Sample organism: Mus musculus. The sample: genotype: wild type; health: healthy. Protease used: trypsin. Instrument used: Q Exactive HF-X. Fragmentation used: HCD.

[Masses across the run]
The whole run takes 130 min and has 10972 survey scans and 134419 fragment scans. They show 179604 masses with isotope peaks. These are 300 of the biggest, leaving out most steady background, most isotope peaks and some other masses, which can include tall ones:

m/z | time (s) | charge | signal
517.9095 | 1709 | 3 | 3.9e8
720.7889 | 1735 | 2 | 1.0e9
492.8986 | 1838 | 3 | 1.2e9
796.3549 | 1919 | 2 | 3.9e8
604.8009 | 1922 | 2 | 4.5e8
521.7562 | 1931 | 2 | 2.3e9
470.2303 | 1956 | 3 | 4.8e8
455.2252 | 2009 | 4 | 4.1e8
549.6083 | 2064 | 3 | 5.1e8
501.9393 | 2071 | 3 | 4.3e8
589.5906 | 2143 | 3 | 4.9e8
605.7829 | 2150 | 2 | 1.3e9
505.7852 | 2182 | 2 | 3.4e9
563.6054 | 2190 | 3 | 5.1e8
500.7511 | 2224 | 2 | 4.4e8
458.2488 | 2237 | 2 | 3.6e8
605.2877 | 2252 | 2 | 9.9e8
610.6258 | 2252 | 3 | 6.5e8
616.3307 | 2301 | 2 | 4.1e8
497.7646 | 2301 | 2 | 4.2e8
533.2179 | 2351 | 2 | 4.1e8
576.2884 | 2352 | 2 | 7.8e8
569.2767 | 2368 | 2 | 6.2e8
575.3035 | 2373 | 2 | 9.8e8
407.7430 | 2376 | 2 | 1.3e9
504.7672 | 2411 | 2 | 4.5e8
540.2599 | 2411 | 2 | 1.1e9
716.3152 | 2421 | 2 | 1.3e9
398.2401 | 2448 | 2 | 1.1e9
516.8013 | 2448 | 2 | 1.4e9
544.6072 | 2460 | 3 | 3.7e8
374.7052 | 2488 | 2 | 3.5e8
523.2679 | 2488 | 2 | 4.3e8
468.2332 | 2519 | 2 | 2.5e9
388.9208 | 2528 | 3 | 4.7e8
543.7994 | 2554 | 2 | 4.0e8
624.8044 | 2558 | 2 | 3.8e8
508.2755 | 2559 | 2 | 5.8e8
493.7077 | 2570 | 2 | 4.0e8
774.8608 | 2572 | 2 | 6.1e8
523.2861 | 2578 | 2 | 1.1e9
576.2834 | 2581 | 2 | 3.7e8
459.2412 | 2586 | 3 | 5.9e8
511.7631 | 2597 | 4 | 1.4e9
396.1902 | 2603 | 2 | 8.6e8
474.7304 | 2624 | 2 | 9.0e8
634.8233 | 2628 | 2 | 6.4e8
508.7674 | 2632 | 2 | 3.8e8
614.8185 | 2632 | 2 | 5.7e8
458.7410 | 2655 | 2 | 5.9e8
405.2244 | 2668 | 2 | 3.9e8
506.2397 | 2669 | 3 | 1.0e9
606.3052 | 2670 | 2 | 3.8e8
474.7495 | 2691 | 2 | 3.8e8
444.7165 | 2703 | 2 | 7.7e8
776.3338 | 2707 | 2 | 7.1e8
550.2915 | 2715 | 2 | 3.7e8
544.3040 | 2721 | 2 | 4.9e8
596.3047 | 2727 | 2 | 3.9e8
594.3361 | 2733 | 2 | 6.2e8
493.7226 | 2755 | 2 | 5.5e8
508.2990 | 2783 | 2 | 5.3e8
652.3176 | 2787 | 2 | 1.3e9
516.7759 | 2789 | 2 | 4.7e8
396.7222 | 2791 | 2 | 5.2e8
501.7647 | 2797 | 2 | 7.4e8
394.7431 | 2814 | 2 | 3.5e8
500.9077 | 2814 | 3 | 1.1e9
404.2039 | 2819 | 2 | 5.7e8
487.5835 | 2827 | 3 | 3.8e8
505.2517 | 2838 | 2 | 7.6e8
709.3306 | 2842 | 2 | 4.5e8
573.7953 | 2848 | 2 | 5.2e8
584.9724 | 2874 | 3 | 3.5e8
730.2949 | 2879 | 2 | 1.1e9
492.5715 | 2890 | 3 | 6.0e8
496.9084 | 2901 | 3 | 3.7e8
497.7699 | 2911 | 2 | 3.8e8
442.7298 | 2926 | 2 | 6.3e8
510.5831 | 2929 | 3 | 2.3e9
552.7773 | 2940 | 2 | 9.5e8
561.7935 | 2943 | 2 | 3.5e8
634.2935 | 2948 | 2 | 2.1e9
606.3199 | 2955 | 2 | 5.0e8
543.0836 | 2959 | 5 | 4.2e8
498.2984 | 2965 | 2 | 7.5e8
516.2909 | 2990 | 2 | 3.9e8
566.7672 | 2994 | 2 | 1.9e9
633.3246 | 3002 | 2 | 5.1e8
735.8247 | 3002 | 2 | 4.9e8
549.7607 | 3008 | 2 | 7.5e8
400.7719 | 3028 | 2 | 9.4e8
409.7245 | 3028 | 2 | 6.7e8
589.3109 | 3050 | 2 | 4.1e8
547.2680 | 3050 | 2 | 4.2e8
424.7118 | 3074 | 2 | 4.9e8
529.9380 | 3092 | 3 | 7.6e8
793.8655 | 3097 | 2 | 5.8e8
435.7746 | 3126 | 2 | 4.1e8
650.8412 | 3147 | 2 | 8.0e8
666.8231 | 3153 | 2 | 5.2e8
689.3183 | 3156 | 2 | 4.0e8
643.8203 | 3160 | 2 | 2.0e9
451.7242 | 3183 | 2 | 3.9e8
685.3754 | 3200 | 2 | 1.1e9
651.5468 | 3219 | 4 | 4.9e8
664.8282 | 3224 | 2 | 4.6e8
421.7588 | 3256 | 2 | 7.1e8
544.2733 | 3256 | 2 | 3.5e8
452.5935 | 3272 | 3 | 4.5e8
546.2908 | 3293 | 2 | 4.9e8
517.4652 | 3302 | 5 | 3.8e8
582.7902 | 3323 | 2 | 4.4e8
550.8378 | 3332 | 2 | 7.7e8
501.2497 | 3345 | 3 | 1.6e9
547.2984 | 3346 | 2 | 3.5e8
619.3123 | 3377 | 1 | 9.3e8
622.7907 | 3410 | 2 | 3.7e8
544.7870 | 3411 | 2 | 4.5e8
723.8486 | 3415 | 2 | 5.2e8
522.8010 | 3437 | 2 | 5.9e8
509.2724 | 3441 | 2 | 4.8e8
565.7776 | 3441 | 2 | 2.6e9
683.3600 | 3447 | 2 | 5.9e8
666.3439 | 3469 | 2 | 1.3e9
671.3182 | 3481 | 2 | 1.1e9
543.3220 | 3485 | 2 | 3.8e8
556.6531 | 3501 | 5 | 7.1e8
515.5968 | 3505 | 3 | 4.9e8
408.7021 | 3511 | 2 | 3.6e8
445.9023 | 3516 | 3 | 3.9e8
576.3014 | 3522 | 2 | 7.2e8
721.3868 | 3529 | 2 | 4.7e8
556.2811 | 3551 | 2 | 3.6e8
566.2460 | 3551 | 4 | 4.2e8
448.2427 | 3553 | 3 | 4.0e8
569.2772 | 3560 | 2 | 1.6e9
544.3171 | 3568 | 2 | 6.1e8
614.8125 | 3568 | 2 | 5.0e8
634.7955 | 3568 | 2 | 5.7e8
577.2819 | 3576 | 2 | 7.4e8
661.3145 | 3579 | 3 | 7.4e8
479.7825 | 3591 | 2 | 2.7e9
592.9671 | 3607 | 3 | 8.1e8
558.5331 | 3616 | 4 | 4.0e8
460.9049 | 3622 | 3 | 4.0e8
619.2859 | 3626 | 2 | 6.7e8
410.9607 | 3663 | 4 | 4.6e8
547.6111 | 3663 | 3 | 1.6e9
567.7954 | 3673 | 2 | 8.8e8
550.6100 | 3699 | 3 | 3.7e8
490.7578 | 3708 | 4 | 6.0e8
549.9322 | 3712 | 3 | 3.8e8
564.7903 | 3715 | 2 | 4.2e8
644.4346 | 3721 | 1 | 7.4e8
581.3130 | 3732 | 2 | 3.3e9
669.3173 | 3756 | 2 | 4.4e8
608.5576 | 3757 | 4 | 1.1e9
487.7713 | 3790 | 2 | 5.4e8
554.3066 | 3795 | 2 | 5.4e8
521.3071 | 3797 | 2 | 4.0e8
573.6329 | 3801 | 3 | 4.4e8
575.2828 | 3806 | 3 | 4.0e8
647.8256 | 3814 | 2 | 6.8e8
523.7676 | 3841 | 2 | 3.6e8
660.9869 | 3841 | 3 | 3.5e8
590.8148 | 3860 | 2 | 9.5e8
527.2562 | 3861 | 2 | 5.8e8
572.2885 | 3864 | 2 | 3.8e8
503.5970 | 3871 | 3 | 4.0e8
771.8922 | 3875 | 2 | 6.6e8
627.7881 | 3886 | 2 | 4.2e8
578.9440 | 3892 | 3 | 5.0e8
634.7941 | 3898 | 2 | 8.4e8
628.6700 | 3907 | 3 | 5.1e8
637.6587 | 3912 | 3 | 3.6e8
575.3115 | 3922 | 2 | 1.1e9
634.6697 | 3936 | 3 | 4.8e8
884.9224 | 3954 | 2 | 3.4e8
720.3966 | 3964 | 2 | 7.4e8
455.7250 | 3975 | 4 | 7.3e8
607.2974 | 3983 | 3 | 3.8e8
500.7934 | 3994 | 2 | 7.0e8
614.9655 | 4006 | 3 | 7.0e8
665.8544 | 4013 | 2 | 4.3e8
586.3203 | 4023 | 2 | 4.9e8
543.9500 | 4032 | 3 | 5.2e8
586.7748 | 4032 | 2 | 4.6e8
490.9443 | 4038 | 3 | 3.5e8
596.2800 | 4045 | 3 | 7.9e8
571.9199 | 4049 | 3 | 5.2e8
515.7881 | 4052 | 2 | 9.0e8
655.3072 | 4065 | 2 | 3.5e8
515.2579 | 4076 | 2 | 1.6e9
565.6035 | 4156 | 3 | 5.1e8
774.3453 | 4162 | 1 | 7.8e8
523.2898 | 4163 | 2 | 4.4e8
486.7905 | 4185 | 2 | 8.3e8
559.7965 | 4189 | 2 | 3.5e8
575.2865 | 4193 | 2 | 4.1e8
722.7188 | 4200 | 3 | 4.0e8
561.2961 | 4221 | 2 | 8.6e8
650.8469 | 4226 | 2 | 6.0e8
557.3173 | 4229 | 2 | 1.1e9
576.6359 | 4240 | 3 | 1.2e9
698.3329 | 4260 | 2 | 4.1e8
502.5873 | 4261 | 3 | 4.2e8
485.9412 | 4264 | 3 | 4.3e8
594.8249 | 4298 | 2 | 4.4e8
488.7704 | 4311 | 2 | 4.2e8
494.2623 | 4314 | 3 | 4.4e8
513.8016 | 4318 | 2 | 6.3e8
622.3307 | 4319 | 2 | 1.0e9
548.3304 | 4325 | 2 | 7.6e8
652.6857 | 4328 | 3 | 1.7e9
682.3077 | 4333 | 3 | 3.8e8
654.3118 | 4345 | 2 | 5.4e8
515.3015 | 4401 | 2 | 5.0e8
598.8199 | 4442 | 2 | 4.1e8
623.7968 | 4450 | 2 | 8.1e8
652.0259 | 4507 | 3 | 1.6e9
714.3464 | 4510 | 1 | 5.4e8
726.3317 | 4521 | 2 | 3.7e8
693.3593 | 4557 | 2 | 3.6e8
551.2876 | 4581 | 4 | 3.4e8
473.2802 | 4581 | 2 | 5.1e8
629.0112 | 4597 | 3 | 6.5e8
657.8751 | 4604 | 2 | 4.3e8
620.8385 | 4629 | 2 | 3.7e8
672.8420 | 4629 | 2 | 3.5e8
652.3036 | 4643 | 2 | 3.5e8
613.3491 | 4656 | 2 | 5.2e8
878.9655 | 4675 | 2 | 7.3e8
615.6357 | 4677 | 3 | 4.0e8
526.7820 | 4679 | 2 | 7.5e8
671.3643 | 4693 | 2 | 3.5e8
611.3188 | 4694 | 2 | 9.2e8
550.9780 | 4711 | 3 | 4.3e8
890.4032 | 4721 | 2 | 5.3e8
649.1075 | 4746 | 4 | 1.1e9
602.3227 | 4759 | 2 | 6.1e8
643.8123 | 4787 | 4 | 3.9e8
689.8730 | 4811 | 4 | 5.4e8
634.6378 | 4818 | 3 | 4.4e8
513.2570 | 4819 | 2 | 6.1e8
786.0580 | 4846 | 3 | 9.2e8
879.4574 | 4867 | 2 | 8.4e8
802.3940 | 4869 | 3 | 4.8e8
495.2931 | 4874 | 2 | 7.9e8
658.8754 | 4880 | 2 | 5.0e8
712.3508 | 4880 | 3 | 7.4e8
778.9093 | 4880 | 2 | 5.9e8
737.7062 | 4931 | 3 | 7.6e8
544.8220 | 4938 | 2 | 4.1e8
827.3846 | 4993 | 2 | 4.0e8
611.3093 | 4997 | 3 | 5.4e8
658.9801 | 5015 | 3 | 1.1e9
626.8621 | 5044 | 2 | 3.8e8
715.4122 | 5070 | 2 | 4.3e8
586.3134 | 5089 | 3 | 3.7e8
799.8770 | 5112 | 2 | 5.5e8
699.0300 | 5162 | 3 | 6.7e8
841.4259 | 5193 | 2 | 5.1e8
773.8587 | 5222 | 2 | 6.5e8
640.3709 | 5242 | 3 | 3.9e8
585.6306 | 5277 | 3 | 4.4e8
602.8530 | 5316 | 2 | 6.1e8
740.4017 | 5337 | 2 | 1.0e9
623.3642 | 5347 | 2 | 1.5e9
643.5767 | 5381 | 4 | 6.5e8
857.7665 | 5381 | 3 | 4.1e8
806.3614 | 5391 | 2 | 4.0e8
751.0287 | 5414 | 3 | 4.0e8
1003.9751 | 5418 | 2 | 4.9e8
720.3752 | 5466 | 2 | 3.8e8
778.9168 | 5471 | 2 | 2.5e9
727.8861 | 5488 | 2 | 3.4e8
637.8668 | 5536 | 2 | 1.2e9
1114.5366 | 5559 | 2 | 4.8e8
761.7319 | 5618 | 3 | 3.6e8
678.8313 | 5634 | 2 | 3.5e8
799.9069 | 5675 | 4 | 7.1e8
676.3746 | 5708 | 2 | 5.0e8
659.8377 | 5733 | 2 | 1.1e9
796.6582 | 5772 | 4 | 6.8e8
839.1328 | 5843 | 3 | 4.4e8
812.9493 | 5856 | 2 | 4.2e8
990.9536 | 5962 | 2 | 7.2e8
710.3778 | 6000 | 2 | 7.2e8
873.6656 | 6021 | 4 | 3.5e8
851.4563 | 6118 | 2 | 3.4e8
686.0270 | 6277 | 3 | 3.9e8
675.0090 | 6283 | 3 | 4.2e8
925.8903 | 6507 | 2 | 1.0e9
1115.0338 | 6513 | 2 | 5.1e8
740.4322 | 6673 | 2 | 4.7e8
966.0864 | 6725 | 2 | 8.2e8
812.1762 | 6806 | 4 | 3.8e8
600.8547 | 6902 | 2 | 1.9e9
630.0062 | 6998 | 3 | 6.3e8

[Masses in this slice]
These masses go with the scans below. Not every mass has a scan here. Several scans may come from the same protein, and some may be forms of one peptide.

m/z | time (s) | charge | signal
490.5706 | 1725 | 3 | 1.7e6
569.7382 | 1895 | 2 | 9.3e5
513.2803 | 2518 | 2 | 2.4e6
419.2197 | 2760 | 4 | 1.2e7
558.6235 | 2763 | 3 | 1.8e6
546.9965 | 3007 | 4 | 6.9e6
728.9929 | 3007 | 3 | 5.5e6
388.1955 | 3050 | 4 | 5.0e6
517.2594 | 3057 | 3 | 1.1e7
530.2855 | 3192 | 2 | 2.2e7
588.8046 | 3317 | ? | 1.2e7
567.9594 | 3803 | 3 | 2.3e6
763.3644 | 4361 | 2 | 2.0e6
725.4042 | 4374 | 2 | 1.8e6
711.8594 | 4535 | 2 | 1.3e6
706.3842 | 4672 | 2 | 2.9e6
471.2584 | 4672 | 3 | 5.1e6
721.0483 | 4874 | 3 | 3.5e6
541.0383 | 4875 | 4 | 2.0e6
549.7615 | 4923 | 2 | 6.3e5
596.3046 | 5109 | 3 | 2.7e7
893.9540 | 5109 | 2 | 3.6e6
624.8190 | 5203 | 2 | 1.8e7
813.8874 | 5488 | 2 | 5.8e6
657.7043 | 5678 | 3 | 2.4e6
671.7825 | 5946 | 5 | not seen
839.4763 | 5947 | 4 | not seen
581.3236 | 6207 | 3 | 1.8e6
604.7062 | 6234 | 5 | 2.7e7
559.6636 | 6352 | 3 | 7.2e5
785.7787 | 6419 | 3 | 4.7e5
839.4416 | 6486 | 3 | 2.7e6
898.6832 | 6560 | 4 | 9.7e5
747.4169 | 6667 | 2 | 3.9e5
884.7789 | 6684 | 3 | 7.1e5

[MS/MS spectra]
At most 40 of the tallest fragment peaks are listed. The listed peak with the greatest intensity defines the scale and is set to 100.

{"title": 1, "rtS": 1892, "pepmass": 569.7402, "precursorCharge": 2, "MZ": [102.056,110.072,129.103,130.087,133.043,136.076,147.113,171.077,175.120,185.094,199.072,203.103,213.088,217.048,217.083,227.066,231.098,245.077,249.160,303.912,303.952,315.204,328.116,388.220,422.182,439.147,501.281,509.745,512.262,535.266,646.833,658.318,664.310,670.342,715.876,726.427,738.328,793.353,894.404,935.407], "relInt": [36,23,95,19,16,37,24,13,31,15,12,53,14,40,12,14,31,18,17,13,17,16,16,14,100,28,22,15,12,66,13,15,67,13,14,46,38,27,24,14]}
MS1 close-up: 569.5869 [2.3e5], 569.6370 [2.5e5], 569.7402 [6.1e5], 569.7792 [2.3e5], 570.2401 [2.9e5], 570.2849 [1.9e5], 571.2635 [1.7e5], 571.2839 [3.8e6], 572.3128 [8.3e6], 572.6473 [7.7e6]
Candidate: EDTEEISC[Carbamidomethyl]R (confidence 0.99)
Peak annotations: a_1 = 102.056, immonium C(cam) = 133.043, y_1 = 175.120, a_2 = 217.083, b_2-18 = 227.066, b_2 = 245.077, b_3-18 = 328.116, y_3 = 422.182, y_4 = 535.266, y_5 = 664.310, y_6 = 793.353, y_7 = 894.404

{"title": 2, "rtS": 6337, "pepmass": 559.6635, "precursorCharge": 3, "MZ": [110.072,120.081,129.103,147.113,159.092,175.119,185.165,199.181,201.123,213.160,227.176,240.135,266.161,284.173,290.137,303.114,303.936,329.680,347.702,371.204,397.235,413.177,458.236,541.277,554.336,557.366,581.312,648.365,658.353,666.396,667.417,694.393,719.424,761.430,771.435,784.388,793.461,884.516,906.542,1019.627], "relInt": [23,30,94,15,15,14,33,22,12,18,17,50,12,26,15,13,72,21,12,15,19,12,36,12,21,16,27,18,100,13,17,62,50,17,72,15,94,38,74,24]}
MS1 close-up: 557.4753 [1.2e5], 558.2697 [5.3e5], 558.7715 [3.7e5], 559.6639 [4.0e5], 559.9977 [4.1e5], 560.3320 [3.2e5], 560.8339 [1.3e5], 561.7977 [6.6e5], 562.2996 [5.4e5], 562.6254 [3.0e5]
Candidate: [Gln->pyro-Glu]-QKPPFLVLLVTSSHK (confidence 0.99)
Peak annotations: immonium H = 110.072, immonium F = 120.081, y_1-18 = 129.103, y_1 = 147.113, int LV-28 = 185.165, int LL-28 = 199.181, int VT = 201.123, int LV = 213.160, int LL = 227.176, b_2 = 240.135, y_2-18 = 266.161, y_2 = 284.173, y_6^2+ = 329.680, b_6^2+ = 347.702, y_3 = 371.204, b_7^2+ = 397.235, int TSSH = 413.177, y_4 = 458.236, y_5-18 = 541.277, int PPFLV = 554.336, b_5 = 581.312, y_6 = 658.353, a_6 = 666.396, int PPFLVL = 667.417, b_6 = 694.393, y_13^2+ = 719.424, y_7 = 771.435, b_7 = 793.461, y_8 = 884.516, b_8 = 906.542, b_9 = 1019.627

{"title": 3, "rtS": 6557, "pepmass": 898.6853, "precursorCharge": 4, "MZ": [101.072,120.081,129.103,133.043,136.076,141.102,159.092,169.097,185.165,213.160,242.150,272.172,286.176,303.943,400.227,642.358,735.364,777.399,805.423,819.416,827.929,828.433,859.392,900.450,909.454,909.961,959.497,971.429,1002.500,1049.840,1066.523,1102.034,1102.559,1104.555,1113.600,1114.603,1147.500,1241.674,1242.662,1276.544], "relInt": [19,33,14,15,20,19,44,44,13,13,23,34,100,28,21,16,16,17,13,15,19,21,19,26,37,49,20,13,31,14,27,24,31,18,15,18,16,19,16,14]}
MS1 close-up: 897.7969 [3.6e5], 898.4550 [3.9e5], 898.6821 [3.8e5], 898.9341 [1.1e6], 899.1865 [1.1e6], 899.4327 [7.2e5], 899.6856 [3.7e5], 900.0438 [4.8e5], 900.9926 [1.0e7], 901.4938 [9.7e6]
Candidate: IVAC[Carbamidomethyl]HFMKPQDLLTYWQALENSKEQDC[Carbamidomethyl]PAV (confidence 0.90)
Peak annotations: immonium Q = 101.072, immonium F = 120.081, immonium C(cam) = 133.043, immonium Y = 136.076, int PA-28 = 141.102, immonium W = 159.092, int PA = 169.097, a_2 = 185.165, b_2 = 213.160, y_3 = 286.176, b_13^2+ = 777.399, b_14-17^2+ = 819.416, b_14^2+ = 827.929, b_14^2+ isotope = 828.433, b_7 = 859.392, b_15-18^2+ = 900.450, b_15^2+ = 909.454, b_15^2+ isotope = 909.961, b_16^2+ = 1002.500, b_17^2+ = 1066.523, b_18^2+ = 1102.034, y_10 = 1147.500, y_11 = 1276.544

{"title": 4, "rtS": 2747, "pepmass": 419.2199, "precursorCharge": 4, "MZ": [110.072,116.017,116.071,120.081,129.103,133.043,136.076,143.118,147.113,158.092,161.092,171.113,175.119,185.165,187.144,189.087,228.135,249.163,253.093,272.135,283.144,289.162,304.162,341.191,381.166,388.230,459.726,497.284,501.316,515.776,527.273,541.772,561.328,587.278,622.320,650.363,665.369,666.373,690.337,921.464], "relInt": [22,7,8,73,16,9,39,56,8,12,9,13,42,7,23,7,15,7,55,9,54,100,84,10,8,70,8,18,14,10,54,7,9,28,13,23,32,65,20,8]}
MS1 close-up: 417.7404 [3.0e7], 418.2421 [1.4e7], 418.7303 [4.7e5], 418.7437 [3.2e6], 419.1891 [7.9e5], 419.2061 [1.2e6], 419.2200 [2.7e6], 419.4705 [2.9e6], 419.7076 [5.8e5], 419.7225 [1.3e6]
Candidate: HDPHKLVEGC[Carbamidomethyl]LVGGR (confidence 0.90)
Peak annotations: immonium H = 110.072, immonium C(cam) = 133.043, y_1-17 = 158.092, y_1 = 175.119, b_2 = 253.093, y_3-17 = 272.135, y_3 = 289.162, y_4 = 388.230, y_5 = 501.316, b_10^2+ = 587.278

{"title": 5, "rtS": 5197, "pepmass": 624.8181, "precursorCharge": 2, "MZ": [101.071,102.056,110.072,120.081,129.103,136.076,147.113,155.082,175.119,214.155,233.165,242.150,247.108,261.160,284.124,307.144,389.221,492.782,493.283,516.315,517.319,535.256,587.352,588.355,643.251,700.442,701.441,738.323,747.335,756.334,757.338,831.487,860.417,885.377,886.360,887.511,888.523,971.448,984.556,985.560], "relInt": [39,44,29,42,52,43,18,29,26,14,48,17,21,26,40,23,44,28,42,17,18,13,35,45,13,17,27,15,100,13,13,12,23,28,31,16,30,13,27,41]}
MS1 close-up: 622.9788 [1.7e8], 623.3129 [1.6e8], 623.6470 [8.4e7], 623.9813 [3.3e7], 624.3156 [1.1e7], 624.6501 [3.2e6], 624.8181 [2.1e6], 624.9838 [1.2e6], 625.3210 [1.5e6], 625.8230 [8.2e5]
Candidate: FLQIPDIDC[Carbamidomethyl]K (confidence 0.99)
Peak annotations: immonium Q = 101.071, immonium F = 120.081, y_1-18 = 129.103, y_1 = 147.113, a_2 = 233.165, b_2 = 261.160, y_2 = 307.144, b_3 = 389.221, y_4 = 535.256, y_6 = 747.335, y_7 = 860.417, y_8-17 = 971.448

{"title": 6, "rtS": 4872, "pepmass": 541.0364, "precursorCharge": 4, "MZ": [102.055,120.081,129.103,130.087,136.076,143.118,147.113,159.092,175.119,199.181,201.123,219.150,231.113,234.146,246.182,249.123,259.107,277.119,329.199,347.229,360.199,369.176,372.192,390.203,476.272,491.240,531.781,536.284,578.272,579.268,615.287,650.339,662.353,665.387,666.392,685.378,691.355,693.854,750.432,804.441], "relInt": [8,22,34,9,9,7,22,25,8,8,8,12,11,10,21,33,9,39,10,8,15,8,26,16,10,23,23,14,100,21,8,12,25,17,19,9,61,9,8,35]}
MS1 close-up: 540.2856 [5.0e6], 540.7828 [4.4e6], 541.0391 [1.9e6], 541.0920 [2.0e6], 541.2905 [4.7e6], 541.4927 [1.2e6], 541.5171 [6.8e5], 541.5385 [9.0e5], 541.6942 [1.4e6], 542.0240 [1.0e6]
Candidate: FVKGDARPAEIDSLWEISK (confidence 0.90)
Peak annotations: immonium E = 102.055, immonium F = 120.081, y_1-18 = 129.103, y_1-17 = 130.087, y_1 = 147.113, immonium W = 159.092, a_2 = 219.150, y_2 = 234.146, y_3 = 347.229, y_4 = 476.272, b_10^2+ = 536.284, b_12^2+ = 650.339, y_5 = 662.353, b_13^2+ = 693.854

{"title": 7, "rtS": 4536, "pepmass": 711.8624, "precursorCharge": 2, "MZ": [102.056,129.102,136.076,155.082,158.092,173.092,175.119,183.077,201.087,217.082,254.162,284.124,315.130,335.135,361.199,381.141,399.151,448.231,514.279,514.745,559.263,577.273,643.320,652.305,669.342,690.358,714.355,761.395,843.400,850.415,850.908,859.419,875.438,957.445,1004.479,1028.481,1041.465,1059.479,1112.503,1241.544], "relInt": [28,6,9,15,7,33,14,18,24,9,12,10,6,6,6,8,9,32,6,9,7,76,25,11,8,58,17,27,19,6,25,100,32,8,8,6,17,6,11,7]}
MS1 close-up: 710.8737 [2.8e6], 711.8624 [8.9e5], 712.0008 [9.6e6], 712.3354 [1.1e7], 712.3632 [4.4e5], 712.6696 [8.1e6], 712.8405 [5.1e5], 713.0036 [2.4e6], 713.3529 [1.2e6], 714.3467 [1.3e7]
Candidate: ATDFVEIGEQVSK (confidence 0.60); else another sequence or form (confidence 0.40)
Peak annotations: immonium E = 102.056, y_1-18 = 129.102, b_2-18 = 155.082, b_2 = 173.092
Looks chimeric with: EATDPRPYEAENAIESWR, charge 3, m/z 712.00; its peaks: y_1 = 175.119, b_2 = 201.087, y_2 = 361.199, y_3 = 448.231, y_4 = 577.273, y_5 = 690.358, y_6 = 761.395, y_7 = 875.438, y_8 = 1004.479, b_9 = 1059.479

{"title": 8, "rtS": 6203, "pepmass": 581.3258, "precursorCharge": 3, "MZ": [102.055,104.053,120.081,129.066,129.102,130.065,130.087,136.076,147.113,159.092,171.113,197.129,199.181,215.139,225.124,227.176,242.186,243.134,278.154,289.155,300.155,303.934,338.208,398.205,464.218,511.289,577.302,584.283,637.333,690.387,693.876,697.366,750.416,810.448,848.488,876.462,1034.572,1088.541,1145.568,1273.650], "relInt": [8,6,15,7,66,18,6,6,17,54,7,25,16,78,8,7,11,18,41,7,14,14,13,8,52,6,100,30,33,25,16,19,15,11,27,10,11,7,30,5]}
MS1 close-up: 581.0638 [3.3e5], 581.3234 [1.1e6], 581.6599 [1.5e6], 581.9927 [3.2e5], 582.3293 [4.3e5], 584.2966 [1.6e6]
Candidate: EILLKGPDWILGEMK (confidence 0.99)
Peak annotations: a_1 = 102.055, immonium M = 104.053, y_1-18 = 129.102, y_1-17 = 130.087, y_1 = 147.113, immonium W = 159.092, int LG = 171.113, int IL-28 = 199.181, a_2 = 215.139, b_2-18 = 225.124, int IL = 227.176, int LK = 242.186, b_2 = 243.134, y_2 = 278.154, y_5^2+ = 289.155, int LGE = 300.155, b_3-18 = 338.208, int KGPD = 398.205, y_4 = 464.218, y_5 = 577.302, y_11^2+ = 637.333, y_6 = 690.387, y_12^2+ = 693.876, y_13^2+ = 750.416, b_8-18 = 848.488, y_7 = 876.462, b_9-18 = 1034.572, y_9 = 1088.541, y_10 = 1145.568

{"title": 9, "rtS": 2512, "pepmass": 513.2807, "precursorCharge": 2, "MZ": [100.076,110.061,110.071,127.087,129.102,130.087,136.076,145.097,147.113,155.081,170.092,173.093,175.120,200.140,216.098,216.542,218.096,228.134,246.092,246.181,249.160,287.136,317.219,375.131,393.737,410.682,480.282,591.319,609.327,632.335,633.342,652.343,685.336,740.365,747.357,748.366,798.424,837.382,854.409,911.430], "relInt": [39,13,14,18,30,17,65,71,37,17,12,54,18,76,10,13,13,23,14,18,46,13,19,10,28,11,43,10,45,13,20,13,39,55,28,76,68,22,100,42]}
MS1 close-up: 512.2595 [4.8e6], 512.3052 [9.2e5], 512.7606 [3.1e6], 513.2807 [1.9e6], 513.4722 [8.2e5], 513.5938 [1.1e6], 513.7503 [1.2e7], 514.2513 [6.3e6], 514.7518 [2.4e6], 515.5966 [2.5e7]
Candidate: NILGNPNQR (confidence 0.99)
Peak annotations: y_1 = 175.120, a_2 = 200.140, b_2 = 228.134, b_6-18 = 591.319, b_6 = 609.327, y_6 = 685.336, y_7 = 798.424
Looks chimeric with: ATNMEYAVK, charge 2, m/z 513.75; its peaks: y_1 = 147.113, b_2 = 173.093, y_2 = 246.181, b_3 = 287.136, y_3 = 317.219, y_4 = 480.282, y_6 = 740.365, y_7 = 854.409

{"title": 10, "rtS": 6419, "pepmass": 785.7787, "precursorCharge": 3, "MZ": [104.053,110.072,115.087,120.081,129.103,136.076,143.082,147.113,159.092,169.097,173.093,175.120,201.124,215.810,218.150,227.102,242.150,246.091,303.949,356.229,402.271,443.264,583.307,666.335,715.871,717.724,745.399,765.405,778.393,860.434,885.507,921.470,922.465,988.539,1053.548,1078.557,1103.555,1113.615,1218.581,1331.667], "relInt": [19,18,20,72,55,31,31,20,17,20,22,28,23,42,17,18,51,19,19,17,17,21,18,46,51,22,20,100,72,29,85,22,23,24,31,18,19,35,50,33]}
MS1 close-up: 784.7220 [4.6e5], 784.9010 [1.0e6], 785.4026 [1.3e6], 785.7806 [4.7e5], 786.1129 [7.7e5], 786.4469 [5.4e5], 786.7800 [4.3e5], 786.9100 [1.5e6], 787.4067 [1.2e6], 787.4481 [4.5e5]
Candidate: QKVPDVLFTTIDLPTDAVVVGK (confidence 0.60); else another sequence or form (confidence 0.40)
Peak annotations: immonium F = 120.081, y_1-18 = 129.103, y_1 = 147.113, b_3 = 356.229, y_4 = 402.271, int PTDAVV = 583.307, y_9 = 885.507, y_11 = 1113.615

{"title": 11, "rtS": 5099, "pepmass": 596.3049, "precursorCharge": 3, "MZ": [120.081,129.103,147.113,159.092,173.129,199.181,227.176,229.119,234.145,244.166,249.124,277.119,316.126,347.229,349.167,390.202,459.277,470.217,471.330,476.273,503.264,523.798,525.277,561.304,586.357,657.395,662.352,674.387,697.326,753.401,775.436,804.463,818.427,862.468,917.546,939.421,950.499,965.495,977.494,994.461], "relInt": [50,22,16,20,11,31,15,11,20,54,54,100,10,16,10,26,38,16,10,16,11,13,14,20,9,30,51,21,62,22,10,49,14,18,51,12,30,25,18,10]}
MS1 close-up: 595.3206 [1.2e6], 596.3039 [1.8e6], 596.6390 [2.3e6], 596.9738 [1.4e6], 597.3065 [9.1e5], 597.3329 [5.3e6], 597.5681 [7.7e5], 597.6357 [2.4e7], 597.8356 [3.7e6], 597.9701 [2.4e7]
Compared with scan 6, the neutral mass is about 374.22 Da lighter. The peaks in common include scan 6's y_1, y_2, y_3, y_4 and y_5. Moved by the same mass, divided by the ion's charge: scan 6's b_10^2+ to 349.167 (b_7^2+ here).
Candidate: GDARPAEIDSLWEISK (confidence 0.99)
Peak annotations: y_1-18 = 129.103, y_1 = 147.113, immonium W = 159.092, y_2 = 234.145, y_3 = 347.229, b_7^2+ = 349.167, y_4 = 476.273, y_5 = 662.352, b_7 = 697.326, y_6 = 775.436, y_7 = 862.468, y_8 = 977.494, b_10-18 = 994.461

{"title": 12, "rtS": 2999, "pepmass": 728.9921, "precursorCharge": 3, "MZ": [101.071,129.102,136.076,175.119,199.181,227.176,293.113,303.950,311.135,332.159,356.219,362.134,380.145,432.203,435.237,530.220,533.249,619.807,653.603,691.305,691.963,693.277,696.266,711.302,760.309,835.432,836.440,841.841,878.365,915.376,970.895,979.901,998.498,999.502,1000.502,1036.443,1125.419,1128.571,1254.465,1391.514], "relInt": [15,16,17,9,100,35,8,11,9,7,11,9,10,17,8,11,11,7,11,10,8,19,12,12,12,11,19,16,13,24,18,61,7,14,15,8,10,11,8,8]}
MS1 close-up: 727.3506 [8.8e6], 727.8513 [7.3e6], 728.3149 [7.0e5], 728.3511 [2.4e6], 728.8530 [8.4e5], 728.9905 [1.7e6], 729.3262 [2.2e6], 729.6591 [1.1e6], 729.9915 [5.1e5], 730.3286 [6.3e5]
Candidate: LIEFYKHESC[Carbamidomethyl]GQC[Carbamidomethyl]TPC[Carbamidomethyl]R (confidence 0.99)
Peak annotations: immonium Q = 101.071, immonium Y = 136.076, y_1 = 175.119, a_2 = 199.181, b_2 = 227.176, b_3 = 356.219, y_3 = 432.203, y_4 = 533.249, y_15^3+ = 653.603, y_5 = 693.277, y_11^2+ = 696.266, y_12^2+ = 760.309, y_13^2+ = 841.841, y_7 = 878.365, y_14^2+ = 915.376, y_15-18^2+ = 970.895, y_15^2+ = 979.901, y_16^2+ = 1036.443, y_9 = 1125.419, y_10 = 1254.465, y_11 = 1391.514

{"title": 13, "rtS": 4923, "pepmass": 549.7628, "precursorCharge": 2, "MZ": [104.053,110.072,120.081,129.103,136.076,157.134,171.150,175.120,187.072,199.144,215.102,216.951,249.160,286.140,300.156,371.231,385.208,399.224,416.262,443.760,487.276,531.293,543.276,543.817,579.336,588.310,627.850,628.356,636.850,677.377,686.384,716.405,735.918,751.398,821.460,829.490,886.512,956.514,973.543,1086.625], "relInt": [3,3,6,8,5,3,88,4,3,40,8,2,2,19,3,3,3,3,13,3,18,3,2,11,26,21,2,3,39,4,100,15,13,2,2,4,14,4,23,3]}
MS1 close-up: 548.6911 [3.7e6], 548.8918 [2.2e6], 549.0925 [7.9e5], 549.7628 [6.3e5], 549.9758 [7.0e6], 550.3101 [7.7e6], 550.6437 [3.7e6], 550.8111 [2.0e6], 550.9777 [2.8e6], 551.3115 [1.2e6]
Candidate: ESMAEFLSGK (confidence 0.60); else another sequence or form (confidence 0.40)
Peak annotations: immonium M = 104.053, immonium F = 120.081, y_1-18 = 129.103, y_7 = 751.398

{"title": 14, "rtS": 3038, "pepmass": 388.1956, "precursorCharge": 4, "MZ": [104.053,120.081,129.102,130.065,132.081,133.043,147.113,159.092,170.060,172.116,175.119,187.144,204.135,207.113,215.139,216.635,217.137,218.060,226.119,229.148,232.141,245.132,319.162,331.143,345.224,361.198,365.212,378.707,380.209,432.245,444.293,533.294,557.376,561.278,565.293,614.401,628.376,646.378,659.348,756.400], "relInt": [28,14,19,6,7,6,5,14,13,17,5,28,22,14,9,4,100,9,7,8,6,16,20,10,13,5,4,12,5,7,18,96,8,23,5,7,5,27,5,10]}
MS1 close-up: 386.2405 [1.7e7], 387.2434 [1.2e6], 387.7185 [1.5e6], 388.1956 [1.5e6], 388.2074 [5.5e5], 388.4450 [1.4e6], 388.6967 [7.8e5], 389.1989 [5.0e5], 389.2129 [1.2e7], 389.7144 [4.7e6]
Candidate: WSFMNKPSDGRPK (confidence 0.90)
Peak annotations: immonium M = 104.053, immonium F = 120.081, y_1-18 = 129.102, y_1 = 147.113, immonium W = 159.092, y_4^2+ = 229.148, y_7^2+ = 378.707, y_10^2+ = 565.293, y_6 = 659.348, y_7 = 756.400
Looks chimeric with: C[Carbamidomethyl]GLVIGR, charge 2, m/z 387.72; its peaks: y_1 = 175.119, b_2 = 218.060, y_2 = 232.141, b_3 = 331.143, y_3 = 345.224, y_4 = 444.293, y_5 = 557.376, y_6 = 614.401

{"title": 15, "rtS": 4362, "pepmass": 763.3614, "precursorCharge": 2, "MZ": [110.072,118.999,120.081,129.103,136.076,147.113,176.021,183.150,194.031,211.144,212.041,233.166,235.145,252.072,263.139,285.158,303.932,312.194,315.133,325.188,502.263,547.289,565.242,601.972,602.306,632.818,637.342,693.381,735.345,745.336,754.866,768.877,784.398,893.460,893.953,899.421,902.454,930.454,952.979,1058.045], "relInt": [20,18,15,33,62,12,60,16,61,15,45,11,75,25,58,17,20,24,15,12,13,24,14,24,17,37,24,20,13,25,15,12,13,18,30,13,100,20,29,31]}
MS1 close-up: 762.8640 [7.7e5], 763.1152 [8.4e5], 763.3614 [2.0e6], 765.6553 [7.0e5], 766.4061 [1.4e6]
Candidate: GIPGMAGPGGEPGM[Oxidation]PGK (confidence 0.55); else another sequence or form (confidence 0.45)
Peak annotations: y_1-18 = 129.103, y_1 = 147.113, b_4 = 325.188, y_6 = 602.306

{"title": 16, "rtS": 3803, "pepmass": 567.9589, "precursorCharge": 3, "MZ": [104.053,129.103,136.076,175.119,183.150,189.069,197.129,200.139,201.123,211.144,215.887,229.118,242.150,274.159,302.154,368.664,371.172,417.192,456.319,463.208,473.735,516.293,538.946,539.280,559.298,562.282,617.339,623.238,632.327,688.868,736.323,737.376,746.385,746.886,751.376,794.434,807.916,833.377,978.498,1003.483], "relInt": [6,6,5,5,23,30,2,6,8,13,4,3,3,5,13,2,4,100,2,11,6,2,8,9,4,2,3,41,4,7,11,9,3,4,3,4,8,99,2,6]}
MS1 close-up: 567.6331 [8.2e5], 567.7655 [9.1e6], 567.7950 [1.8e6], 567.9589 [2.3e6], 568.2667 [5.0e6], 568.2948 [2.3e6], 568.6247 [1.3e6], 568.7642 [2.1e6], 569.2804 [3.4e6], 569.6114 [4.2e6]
Candidate: unassigned

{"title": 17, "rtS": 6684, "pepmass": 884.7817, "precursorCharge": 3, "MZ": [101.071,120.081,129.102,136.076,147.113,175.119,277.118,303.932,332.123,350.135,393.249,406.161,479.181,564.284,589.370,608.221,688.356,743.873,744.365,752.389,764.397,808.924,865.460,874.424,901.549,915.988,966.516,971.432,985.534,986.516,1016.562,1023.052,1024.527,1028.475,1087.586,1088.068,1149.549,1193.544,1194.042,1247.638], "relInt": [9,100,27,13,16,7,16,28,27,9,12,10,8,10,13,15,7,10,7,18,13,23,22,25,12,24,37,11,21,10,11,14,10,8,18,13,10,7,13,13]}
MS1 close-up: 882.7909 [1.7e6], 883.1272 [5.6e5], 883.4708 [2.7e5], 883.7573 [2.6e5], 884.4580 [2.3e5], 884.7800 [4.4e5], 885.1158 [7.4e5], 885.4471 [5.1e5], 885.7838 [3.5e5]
Candidate: DSFEELTTLIQQC[Carbamidomethyl]ADSPKPVFVK (confidence 0.99)
Peak annotations: immonium Q = 101.071, immonium F = 120.081, y_1-18 = 129.102, y_1 = 147.113, int FE = 277.118, b_3-18 = 332.123, b_3 = 350.135, y_3 = 393.249, int FEE = 406.161, b_4 = 479.181, y_5 = 589.370, b_5 = 608.221, y_12^2+ = 688.356, y_13-17^2+ = 743.873, y_13^2+ = 752.389, y_14^2+ = 808.924, y_15^2+ = 865.460, y_8 = 901.549, y_16^2+ = 915.988, y_17^2+ = 966.516, y_9 = 1016.562, y_18^2+ = 1023.052, y_19^2+ = 1087.586, b_10 = 1149.549, y_11 = 1247.638

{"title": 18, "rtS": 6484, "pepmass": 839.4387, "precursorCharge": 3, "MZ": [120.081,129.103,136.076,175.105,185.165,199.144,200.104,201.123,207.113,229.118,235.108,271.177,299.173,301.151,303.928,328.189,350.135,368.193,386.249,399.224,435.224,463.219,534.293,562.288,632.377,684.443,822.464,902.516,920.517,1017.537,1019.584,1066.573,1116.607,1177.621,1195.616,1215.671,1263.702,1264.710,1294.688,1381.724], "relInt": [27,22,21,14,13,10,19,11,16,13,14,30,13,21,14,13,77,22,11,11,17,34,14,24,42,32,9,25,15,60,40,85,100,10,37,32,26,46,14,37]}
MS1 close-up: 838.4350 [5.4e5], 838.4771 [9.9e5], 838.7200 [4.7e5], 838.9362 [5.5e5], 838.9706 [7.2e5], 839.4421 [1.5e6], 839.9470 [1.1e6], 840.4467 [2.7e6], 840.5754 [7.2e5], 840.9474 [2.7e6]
Candidate: KGPAPLNLEVPAYEFTSDDVVVVG (confidence 0.60); else another sequence or form (confidence 0.40)
Peak annotations: immonium F = 120.081, immonium Y = 136.076, y_2 = 175.105, b_9-18 = 902.516, b_9 = 920.517, b_10 = 1019.584

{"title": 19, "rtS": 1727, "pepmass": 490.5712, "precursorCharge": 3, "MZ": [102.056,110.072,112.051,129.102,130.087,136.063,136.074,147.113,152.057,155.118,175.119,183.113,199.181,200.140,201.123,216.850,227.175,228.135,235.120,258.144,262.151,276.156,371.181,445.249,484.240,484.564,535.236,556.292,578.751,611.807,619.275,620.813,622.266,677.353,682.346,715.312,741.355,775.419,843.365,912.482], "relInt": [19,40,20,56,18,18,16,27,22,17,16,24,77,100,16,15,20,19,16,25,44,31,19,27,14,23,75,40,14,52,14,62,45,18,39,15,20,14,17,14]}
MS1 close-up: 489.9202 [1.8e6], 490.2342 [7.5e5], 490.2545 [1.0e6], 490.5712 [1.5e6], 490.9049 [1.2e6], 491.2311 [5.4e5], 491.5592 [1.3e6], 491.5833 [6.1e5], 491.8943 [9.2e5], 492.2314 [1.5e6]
Candidate: LISSPESHNQDSR (confidence 0.99)
Peak annotations: immonium E = 102.056, immonium H = 110.072, y_1 = 175.119, a_2 = 199.181, b_2 = 227.175, y_2 = 262.151, precursor-18^3+ = 484.564, y_9^2+ = 535.236, y_10^2+ = 578.751, y_5 = 619.275, y_11^2+ = 622.266, y_7 = 843.365

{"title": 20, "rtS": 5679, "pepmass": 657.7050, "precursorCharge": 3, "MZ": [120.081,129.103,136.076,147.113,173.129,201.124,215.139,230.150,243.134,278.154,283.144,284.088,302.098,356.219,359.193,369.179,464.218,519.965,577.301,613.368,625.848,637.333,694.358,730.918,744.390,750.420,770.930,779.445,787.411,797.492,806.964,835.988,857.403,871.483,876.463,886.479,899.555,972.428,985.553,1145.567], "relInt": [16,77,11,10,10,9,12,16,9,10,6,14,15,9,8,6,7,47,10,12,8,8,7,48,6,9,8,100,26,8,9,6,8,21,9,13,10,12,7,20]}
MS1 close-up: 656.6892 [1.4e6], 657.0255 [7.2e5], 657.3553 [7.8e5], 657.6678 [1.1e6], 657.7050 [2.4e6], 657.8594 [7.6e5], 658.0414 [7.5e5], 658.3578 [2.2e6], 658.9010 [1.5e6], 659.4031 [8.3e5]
Against scan 8, this peptide measures about 229.14 Da heavier. Shared peaks include scan 8's y_1, y_2, y_4, y_5, y_7, y_10, y_11^2+ and y_13^2+.
Candidate: TKEILLKGPDWILGEMK (confidence 0.99)
Peak annotations: y_1-18 = 129.103, y_1 = 147.113, b_2 = 230.150, y_2 = 278.154, int EIL = 356.219, b_3 = 359.193, y_4 = 464.218, y_5 = 577.301, y_11^2+ = 637.333, y_13^2+ = 750.420, y_14^2+ = 806.964, y_15^2+ = 871.483, y_7 = 876.463, y_10 = 1145.567

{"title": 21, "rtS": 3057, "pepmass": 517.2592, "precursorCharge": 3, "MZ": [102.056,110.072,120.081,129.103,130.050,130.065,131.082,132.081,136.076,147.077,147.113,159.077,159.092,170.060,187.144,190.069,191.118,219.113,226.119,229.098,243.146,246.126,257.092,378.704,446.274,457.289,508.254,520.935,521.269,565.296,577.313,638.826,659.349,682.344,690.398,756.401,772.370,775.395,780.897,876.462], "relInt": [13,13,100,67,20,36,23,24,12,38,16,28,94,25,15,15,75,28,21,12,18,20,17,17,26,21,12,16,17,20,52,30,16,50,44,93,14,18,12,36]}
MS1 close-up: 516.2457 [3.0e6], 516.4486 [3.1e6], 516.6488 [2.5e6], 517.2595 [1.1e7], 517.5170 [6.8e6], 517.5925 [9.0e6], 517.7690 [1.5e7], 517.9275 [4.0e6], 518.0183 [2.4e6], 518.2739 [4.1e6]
The same neutral mass as scan 14, in a different charge state and at about the same time. The peaks in common include scan 14's y_1, y_6, y_7, y_7^2+ and y_10^2+.
Candidate: WSFMNKPSDGRPK (confidence 0.99)
Peak annotations: immonium F = 120.081, y_1-18 = 129.103, y_1 = 147.113, immonium W = 159.092, a_2 = 246.126, y_7^2+ = 378.704, y_4 = 457.289, y_10^2+ = 565.296, y_11^2+ = 638.826, y_6 = 659.349, y_12^2+ = 682.344, y_7 = 756.401

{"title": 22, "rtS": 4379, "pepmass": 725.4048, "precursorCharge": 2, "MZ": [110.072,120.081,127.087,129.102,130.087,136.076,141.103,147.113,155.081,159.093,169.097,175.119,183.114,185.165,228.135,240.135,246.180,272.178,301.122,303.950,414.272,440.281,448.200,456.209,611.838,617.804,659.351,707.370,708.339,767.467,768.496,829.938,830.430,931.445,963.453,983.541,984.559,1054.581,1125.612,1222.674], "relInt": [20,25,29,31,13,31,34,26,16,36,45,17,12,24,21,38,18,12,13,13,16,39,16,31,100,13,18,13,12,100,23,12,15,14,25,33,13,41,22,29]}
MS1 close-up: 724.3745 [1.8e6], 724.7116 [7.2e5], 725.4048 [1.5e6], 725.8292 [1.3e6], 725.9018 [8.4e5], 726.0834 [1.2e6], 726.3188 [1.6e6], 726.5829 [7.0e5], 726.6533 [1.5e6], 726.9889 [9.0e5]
Candidate: GAVPAASEPPVLDVK (confidence 0.99)
Peak annotations: y_1-18 = 129.102, y_1-17 = 130.087, y_1 = 147.113, b_3 = 228.135, int PAA = 240.135, y_2 = 246.180, int PAASE = 456.209, y_12^2+ = 611.838, y_7 = 767.467, y_9 = 983.541, y_10 = 1054.581, y_11 = 1125.612, y_12 = 1222.674

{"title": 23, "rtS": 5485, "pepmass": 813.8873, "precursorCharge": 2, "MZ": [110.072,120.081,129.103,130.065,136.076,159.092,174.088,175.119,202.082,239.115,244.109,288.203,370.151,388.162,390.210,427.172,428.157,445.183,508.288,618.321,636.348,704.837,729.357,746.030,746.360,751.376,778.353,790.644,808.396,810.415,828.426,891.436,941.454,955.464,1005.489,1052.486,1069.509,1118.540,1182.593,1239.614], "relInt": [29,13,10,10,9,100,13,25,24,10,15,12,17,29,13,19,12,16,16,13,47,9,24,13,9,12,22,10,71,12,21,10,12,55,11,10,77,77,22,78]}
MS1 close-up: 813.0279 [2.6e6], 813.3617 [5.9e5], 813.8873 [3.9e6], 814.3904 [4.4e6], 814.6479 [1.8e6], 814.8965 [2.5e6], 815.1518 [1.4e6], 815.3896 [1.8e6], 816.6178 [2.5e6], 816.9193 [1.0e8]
Candidate: NSWGLNFGDQGYIR (confidence 0.99)
Peak annotations: immonium F = 120.081, immonium Y = 136.076, immonium W = 159.092, a_2 = 174.088, y_1 = 175.119, b_2 = 202.082, int WG = 244.109, y_2 = 288.203, b_3-18 = 370.151, b_3 = 388.162, b_4-18 = 427.172, b_4-17 = 428.157, b_4 = 445.183, y_4 = 508.288, y_5 = 636.348, y_12-17^2+ = 704.837, y_6 = 751.376, y_7 = 808.396, y_8 = 955.464, y_9-17 = 1052.486, y_9 = 1069.509, y_10 = 1182.593, y_11 = 1239.614

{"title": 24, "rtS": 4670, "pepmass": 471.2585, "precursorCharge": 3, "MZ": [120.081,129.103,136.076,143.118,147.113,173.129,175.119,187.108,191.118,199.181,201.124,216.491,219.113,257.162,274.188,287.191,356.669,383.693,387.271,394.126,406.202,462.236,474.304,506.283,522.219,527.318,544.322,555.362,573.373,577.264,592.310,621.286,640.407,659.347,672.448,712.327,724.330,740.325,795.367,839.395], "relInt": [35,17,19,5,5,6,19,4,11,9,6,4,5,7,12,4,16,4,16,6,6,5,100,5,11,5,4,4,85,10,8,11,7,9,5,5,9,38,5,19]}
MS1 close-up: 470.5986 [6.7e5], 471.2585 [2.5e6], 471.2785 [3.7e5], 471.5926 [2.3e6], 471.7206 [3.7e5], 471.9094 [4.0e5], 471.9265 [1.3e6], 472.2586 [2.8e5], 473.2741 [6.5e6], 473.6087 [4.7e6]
Candidate: AFKDDYVVSLVR (confidence 0.99)
Peak annotations: immonium F = 120.081, immonium Y = 136.076, int SL-28 = 173.129, y_1 = 175.119, int VS = 187.108, a_2 = 191.118, int SL = 201.124, b_2 = 219.113, y_2-17 = 257.162, y_2 = 274.188, y_5^2+ = 287.191, y_3 = 387.271, int DDY = 394.126, b_4 = 462.236, y_4 = 474.304, int KDDY = 522.219, y_5-18 = 555.362, y_5 = 573.373, b_5 = 577.264, y_6 = 672.448, a_6 = 712.327, b_6 = 740.325, b_7 = 839.395

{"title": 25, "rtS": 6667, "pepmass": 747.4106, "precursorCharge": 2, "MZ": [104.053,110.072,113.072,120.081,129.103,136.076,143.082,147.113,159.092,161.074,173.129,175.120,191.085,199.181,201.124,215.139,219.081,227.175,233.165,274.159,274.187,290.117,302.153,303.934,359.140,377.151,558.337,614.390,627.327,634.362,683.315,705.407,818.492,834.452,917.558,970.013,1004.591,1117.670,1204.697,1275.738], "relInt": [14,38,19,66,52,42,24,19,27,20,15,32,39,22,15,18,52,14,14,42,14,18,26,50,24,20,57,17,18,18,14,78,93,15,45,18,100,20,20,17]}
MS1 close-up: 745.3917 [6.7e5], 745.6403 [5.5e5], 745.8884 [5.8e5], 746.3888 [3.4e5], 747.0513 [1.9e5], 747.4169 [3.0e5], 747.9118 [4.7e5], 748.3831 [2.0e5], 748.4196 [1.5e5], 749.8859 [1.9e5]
Candidate: SMASLSVLFGQVVR (confidence 0.99)
Peak annotations: immonium M = 104.053, immonium F = 120.081, int SL-28 = 173.129, y_1 = 175.120, a_2 = 191.085, int SL = 201.124, b_2 = 219.081, y_2 = 274.187, b_3 = 290.117, b_4-18 = 359.140, b_4 = 377.151, y_5 = 558.337, y_6 = 705.407, y_7 = 818.492, y_8 = 917.558, y_9 = 1004.591, y_10 = 1117.670, y_11 = 1204.697, y_12 = 1275.738

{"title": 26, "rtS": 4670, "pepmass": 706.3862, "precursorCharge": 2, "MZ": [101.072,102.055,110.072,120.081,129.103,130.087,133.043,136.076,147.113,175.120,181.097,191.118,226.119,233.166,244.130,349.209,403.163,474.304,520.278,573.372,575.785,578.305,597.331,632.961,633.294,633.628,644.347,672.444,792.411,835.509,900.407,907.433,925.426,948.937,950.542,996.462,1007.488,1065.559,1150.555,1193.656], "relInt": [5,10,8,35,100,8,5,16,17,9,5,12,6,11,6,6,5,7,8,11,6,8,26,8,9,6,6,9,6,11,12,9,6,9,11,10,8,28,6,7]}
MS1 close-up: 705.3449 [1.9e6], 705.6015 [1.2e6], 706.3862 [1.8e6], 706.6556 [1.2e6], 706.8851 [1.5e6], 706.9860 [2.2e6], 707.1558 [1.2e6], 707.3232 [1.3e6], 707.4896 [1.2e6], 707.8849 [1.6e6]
Same neutral mass as scan 24, in a different charge state and at about the same time. Recurring here: that scan's y_1, y_4, y_5 and y_6.
Candidate: AFKDDYVVSLVR (confidence 0.99)
Peak annotations: immonium F = 120.081, immonium Y = 136.076, y_1 = 175.120, a_2 = 191.118, y_4 = 474.304, y_5 = 573.372, y_10^2+ = 597.331, y_6 = 672.444, y_7 = 835.509, y_8 = 950.542, b_9-18 = 1007.488, y_9 = 1065.559, y_10 = 1193.656

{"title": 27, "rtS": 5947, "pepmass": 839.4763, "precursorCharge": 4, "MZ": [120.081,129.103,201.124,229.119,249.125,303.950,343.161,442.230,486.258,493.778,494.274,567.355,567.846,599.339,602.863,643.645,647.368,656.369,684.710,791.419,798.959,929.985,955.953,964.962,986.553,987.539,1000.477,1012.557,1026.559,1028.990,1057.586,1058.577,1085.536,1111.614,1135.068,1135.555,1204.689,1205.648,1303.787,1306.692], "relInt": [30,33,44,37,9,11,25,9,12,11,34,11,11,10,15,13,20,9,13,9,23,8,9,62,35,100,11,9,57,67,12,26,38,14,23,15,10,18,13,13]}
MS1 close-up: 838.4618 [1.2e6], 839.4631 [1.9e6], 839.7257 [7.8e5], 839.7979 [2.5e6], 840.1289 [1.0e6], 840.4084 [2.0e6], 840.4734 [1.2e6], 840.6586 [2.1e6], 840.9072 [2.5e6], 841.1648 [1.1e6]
Candidate: GVAGALRPLLQGAVPAASEPPVLDVKRPFLC[Carbamidomethyl]R (confidence 0.60); else another sequence or form (confidence 0.40)
Peak annotations: immonium F = 120.081, a_2 = 129.103, b_13^2+ = 602.863, y_18^3+ = 684.710, y_13^2+ = 798.959, y_18^2+ = 1026.559, y_20^2+ = 1111.614, b_14 = 1303.787

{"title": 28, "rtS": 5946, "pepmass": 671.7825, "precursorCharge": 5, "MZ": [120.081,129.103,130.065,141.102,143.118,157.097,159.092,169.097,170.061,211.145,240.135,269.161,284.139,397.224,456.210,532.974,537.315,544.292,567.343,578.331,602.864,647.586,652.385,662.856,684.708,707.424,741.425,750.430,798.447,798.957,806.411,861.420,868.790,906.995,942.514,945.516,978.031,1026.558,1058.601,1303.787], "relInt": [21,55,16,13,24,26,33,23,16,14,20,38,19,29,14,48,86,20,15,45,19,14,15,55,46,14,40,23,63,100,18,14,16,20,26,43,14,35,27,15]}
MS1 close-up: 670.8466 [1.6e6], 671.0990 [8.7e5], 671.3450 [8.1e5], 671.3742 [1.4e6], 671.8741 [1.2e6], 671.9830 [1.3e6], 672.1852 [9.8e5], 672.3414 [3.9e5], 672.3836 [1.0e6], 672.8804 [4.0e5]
Candidate: GVAGALRPLLQGAVPAASEPPVLDVKRPFLC[Carbamidomethyl]R (confidence 0.90)
Peak annotations: immonium F = 120.081, a_2 = 129.103, int PA-28 = 141.102, b_2 = 157.097, int PA = 169.097, int PL = 211.145, int PAA = 240.135, int PAASE = 456.210, y_13^3+ = 532.974, b_12^2+ = 567.343, b_13^2+ = 602.864, y_18^3+ = 684.708, y_12-18^2+ = 741.425, y_12^2+ = 750.430, y_13^2+ = 798.957, y_15^2+ = 906.995, y_16^2+ = 942.514, y_17^2+ = 978.031, y_18^2+ = 1026.558, y_8-17 = 1058.601, b_14 = 1303.787

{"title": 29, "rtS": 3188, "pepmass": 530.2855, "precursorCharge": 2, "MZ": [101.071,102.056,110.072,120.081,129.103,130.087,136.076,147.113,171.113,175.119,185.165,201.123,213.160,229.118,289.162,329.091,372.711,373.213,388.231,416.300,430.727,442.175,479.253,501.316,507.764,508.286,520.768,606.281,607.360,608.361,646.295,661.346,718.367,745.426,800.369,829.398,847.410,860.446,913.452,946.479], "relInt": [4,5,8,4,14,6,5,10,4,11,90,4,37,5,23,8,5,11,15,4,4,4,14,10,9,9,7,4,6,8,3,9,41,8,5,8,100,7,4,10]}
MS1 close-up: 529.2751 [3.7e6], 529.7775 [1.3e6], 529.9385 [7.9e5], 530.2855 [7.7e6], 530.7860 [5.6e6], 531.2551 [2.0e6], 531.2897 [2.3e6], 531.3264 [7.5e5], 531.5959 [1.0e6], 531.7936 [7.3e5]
Compared with scan 4, this peptide measures about 614.29 Da lighter. Recurring here: that scan's y_1, y_3, y_4 and y_5.
Candidate: LVEGC[Carbamidomethyl]LVGGR (confidence 0.99)
Peak annotations: immonium E = 102.056, y_1 = 175.119, a_2 = 185.165, int VE-28 = 201.123, b_2 = 213.160, int VE = 229.118, y_3 = 289.162, y_4 = 388.231, y_5 = 501.316, y_6 = 661.346, y_7 = 718.367, y_8-18 = 829.398, y_8 = 847.410, y_9 = 946.479

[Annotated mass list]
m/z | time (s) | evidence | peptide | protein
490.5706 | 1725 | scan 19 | LISSPESHNQDSR | Samd9l
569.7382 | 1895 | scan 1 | EDTEEISC[Carbamidomethyl]R | Bcl10
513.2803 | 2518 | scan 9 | NILGNPNQR | Samd9l
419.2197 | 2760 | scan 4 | HDPHKLVEGC[Carbamidomethyl]LVGGR | Ndufv1
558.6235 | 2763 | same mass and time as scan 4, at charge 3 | HDPHKLVEGC[Carbamidomethyl]LVGGR | Ndufv1
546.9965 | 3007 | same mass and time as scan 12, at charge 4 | LIEFYKHESC[Carbamidomethyl]GQC[Carbamidomethyl]TPC[Carbamidomethyl]R | Ndufv1
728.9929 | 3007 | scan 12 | LIEFYKHESC[Carbamidomethyl]GQC[Carbamidomethyl]TPC[Carbamidomethyl]R | Ndufv1
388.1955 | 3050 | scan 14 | WSFMNKPSDGRPK | Ndufv1
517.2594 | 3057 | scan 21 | WSFMNKPSDGRPK | Ndufv1
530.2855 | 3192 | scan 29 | LVEGC[Carbamidomethyl]LVGGR | Ndufv1
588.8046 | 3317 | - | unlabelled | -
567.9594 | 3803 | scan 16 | unlabelled | -
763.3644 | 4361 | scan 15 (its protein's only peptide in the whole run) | GIPGMAGPGGEPGM[Oxidation]PGK (uncertain) | Col9a3, if the peptide is right (rests on one peptide)
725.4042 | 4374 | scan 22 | GAVPAASEPPVLDVK | Uqcrfs1
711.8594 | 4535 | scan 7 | ATDFVEIGEQVSK (uncertain) | Samd9l, if the peptide is right
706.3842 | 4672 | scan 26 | AFKDDYVVSLVR | Mrpl39
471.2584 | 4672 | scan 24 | AFKDDYVVSLVR | Mrpl39
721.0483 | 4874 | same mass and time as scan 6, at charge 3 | FVKGDARPAEIDSLWEISK | Ndufv1
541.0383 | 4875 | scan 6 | FVKGDARPAEIDSLWEISK | Ndufv1
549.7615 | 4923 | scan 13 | ESMAEFLSGK (uncertain) | Samd9l, if the peptide is right
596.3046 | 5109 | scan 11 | GDARPAEIDSLWEISK | Ndufv1
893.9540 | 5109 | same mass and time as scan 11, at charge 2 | GDARPAEIDSLWEISK | Ndufv1
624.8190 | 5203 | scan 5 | FLQIPDIDC[Carbamidomethyl]K | B3galt5
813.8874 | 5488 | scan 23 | NSWGLNFGDQGYIR | Ctss
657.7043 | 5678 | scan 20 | TKEILLKGPDWILGEMK | Ndufv1
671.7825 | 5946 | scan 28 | GVAGALRPLLQGAVPAASEPPVLDVKRPFLC[Carbamidomethyl]R | Uqcrfs1
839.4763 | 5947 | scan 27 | GVAGALRPLLQGAVPAASEPPVLDVKRPFLC[Carbamidomethyl]R (uncertain) | Uqcrfs1, if the peptide is right
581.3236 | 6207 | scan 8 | EILLKGPDWILGEMK | Ndufv1
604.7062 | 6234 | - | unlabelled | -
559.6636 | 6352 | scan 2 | [Gln->pyro-Glu]-QKPPFLVLLVTSSHK | B3galt5
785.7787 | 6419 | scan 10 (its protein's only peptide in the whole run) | QKVPDVLFTTIDLPTDAVVVGK (uncertain) | C2cd5, if the peptide is right (rests on one peptide)
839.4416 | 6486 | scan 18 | KGPAPLNLEVPAYEFTSDDVVVVG (uncertain) | Uqcrfs1, if the peptide is right
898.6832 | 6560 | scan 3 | IVAC[Carbamidomethyl]HFMKPQDLLTYWQALENSKEQDC[Carbamidomethyl]PAV | B3galt5
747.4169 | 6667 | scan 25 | SMASLSVLFGQVVR | Abcb8
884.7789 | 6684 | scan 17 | DSFEELTTLIQQC[Carbamidomethyl]ADSPKPVFVK | Samd9l

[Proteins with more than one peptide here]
- Scans 2, 3 and 5: 3 peptides of Beta-1,3-galactosyltransferase 5 (B3galt5, Q9JI67). These scans cover residues 42-66 and 279-308 of its 308 residues.
- Scans 4, 6, 8, 11, 12, 14, 20, 21 and 29: 8 peptides of NADH dehydrogenase [ubiquinone] flavoprotein 1, mitochondrial (Ndufv1, Q91YT0). These scans cover residues 65-81, 99-111, 133-147, 370-386 and 399-417 of its 464 residues.
- Scans 9, 17 and 19: 3 peptides of Sterile alpha motif domain-containing protein 9-like (Samd9l, Q69Z37). These scans cover residues 75-87, 347-355 and 704-726 of its 1561 residues. Scans 7 and 13 may belong here too.
- Scans 22 and 28: 2 peptides of Cytochrome b-c1 complex subunit Rieske, mitochondrial (Uqcrfs1, Q9CR68). These scans cover residues 21-52 of its 274 residues. Scans 18 and 27 may belong here too.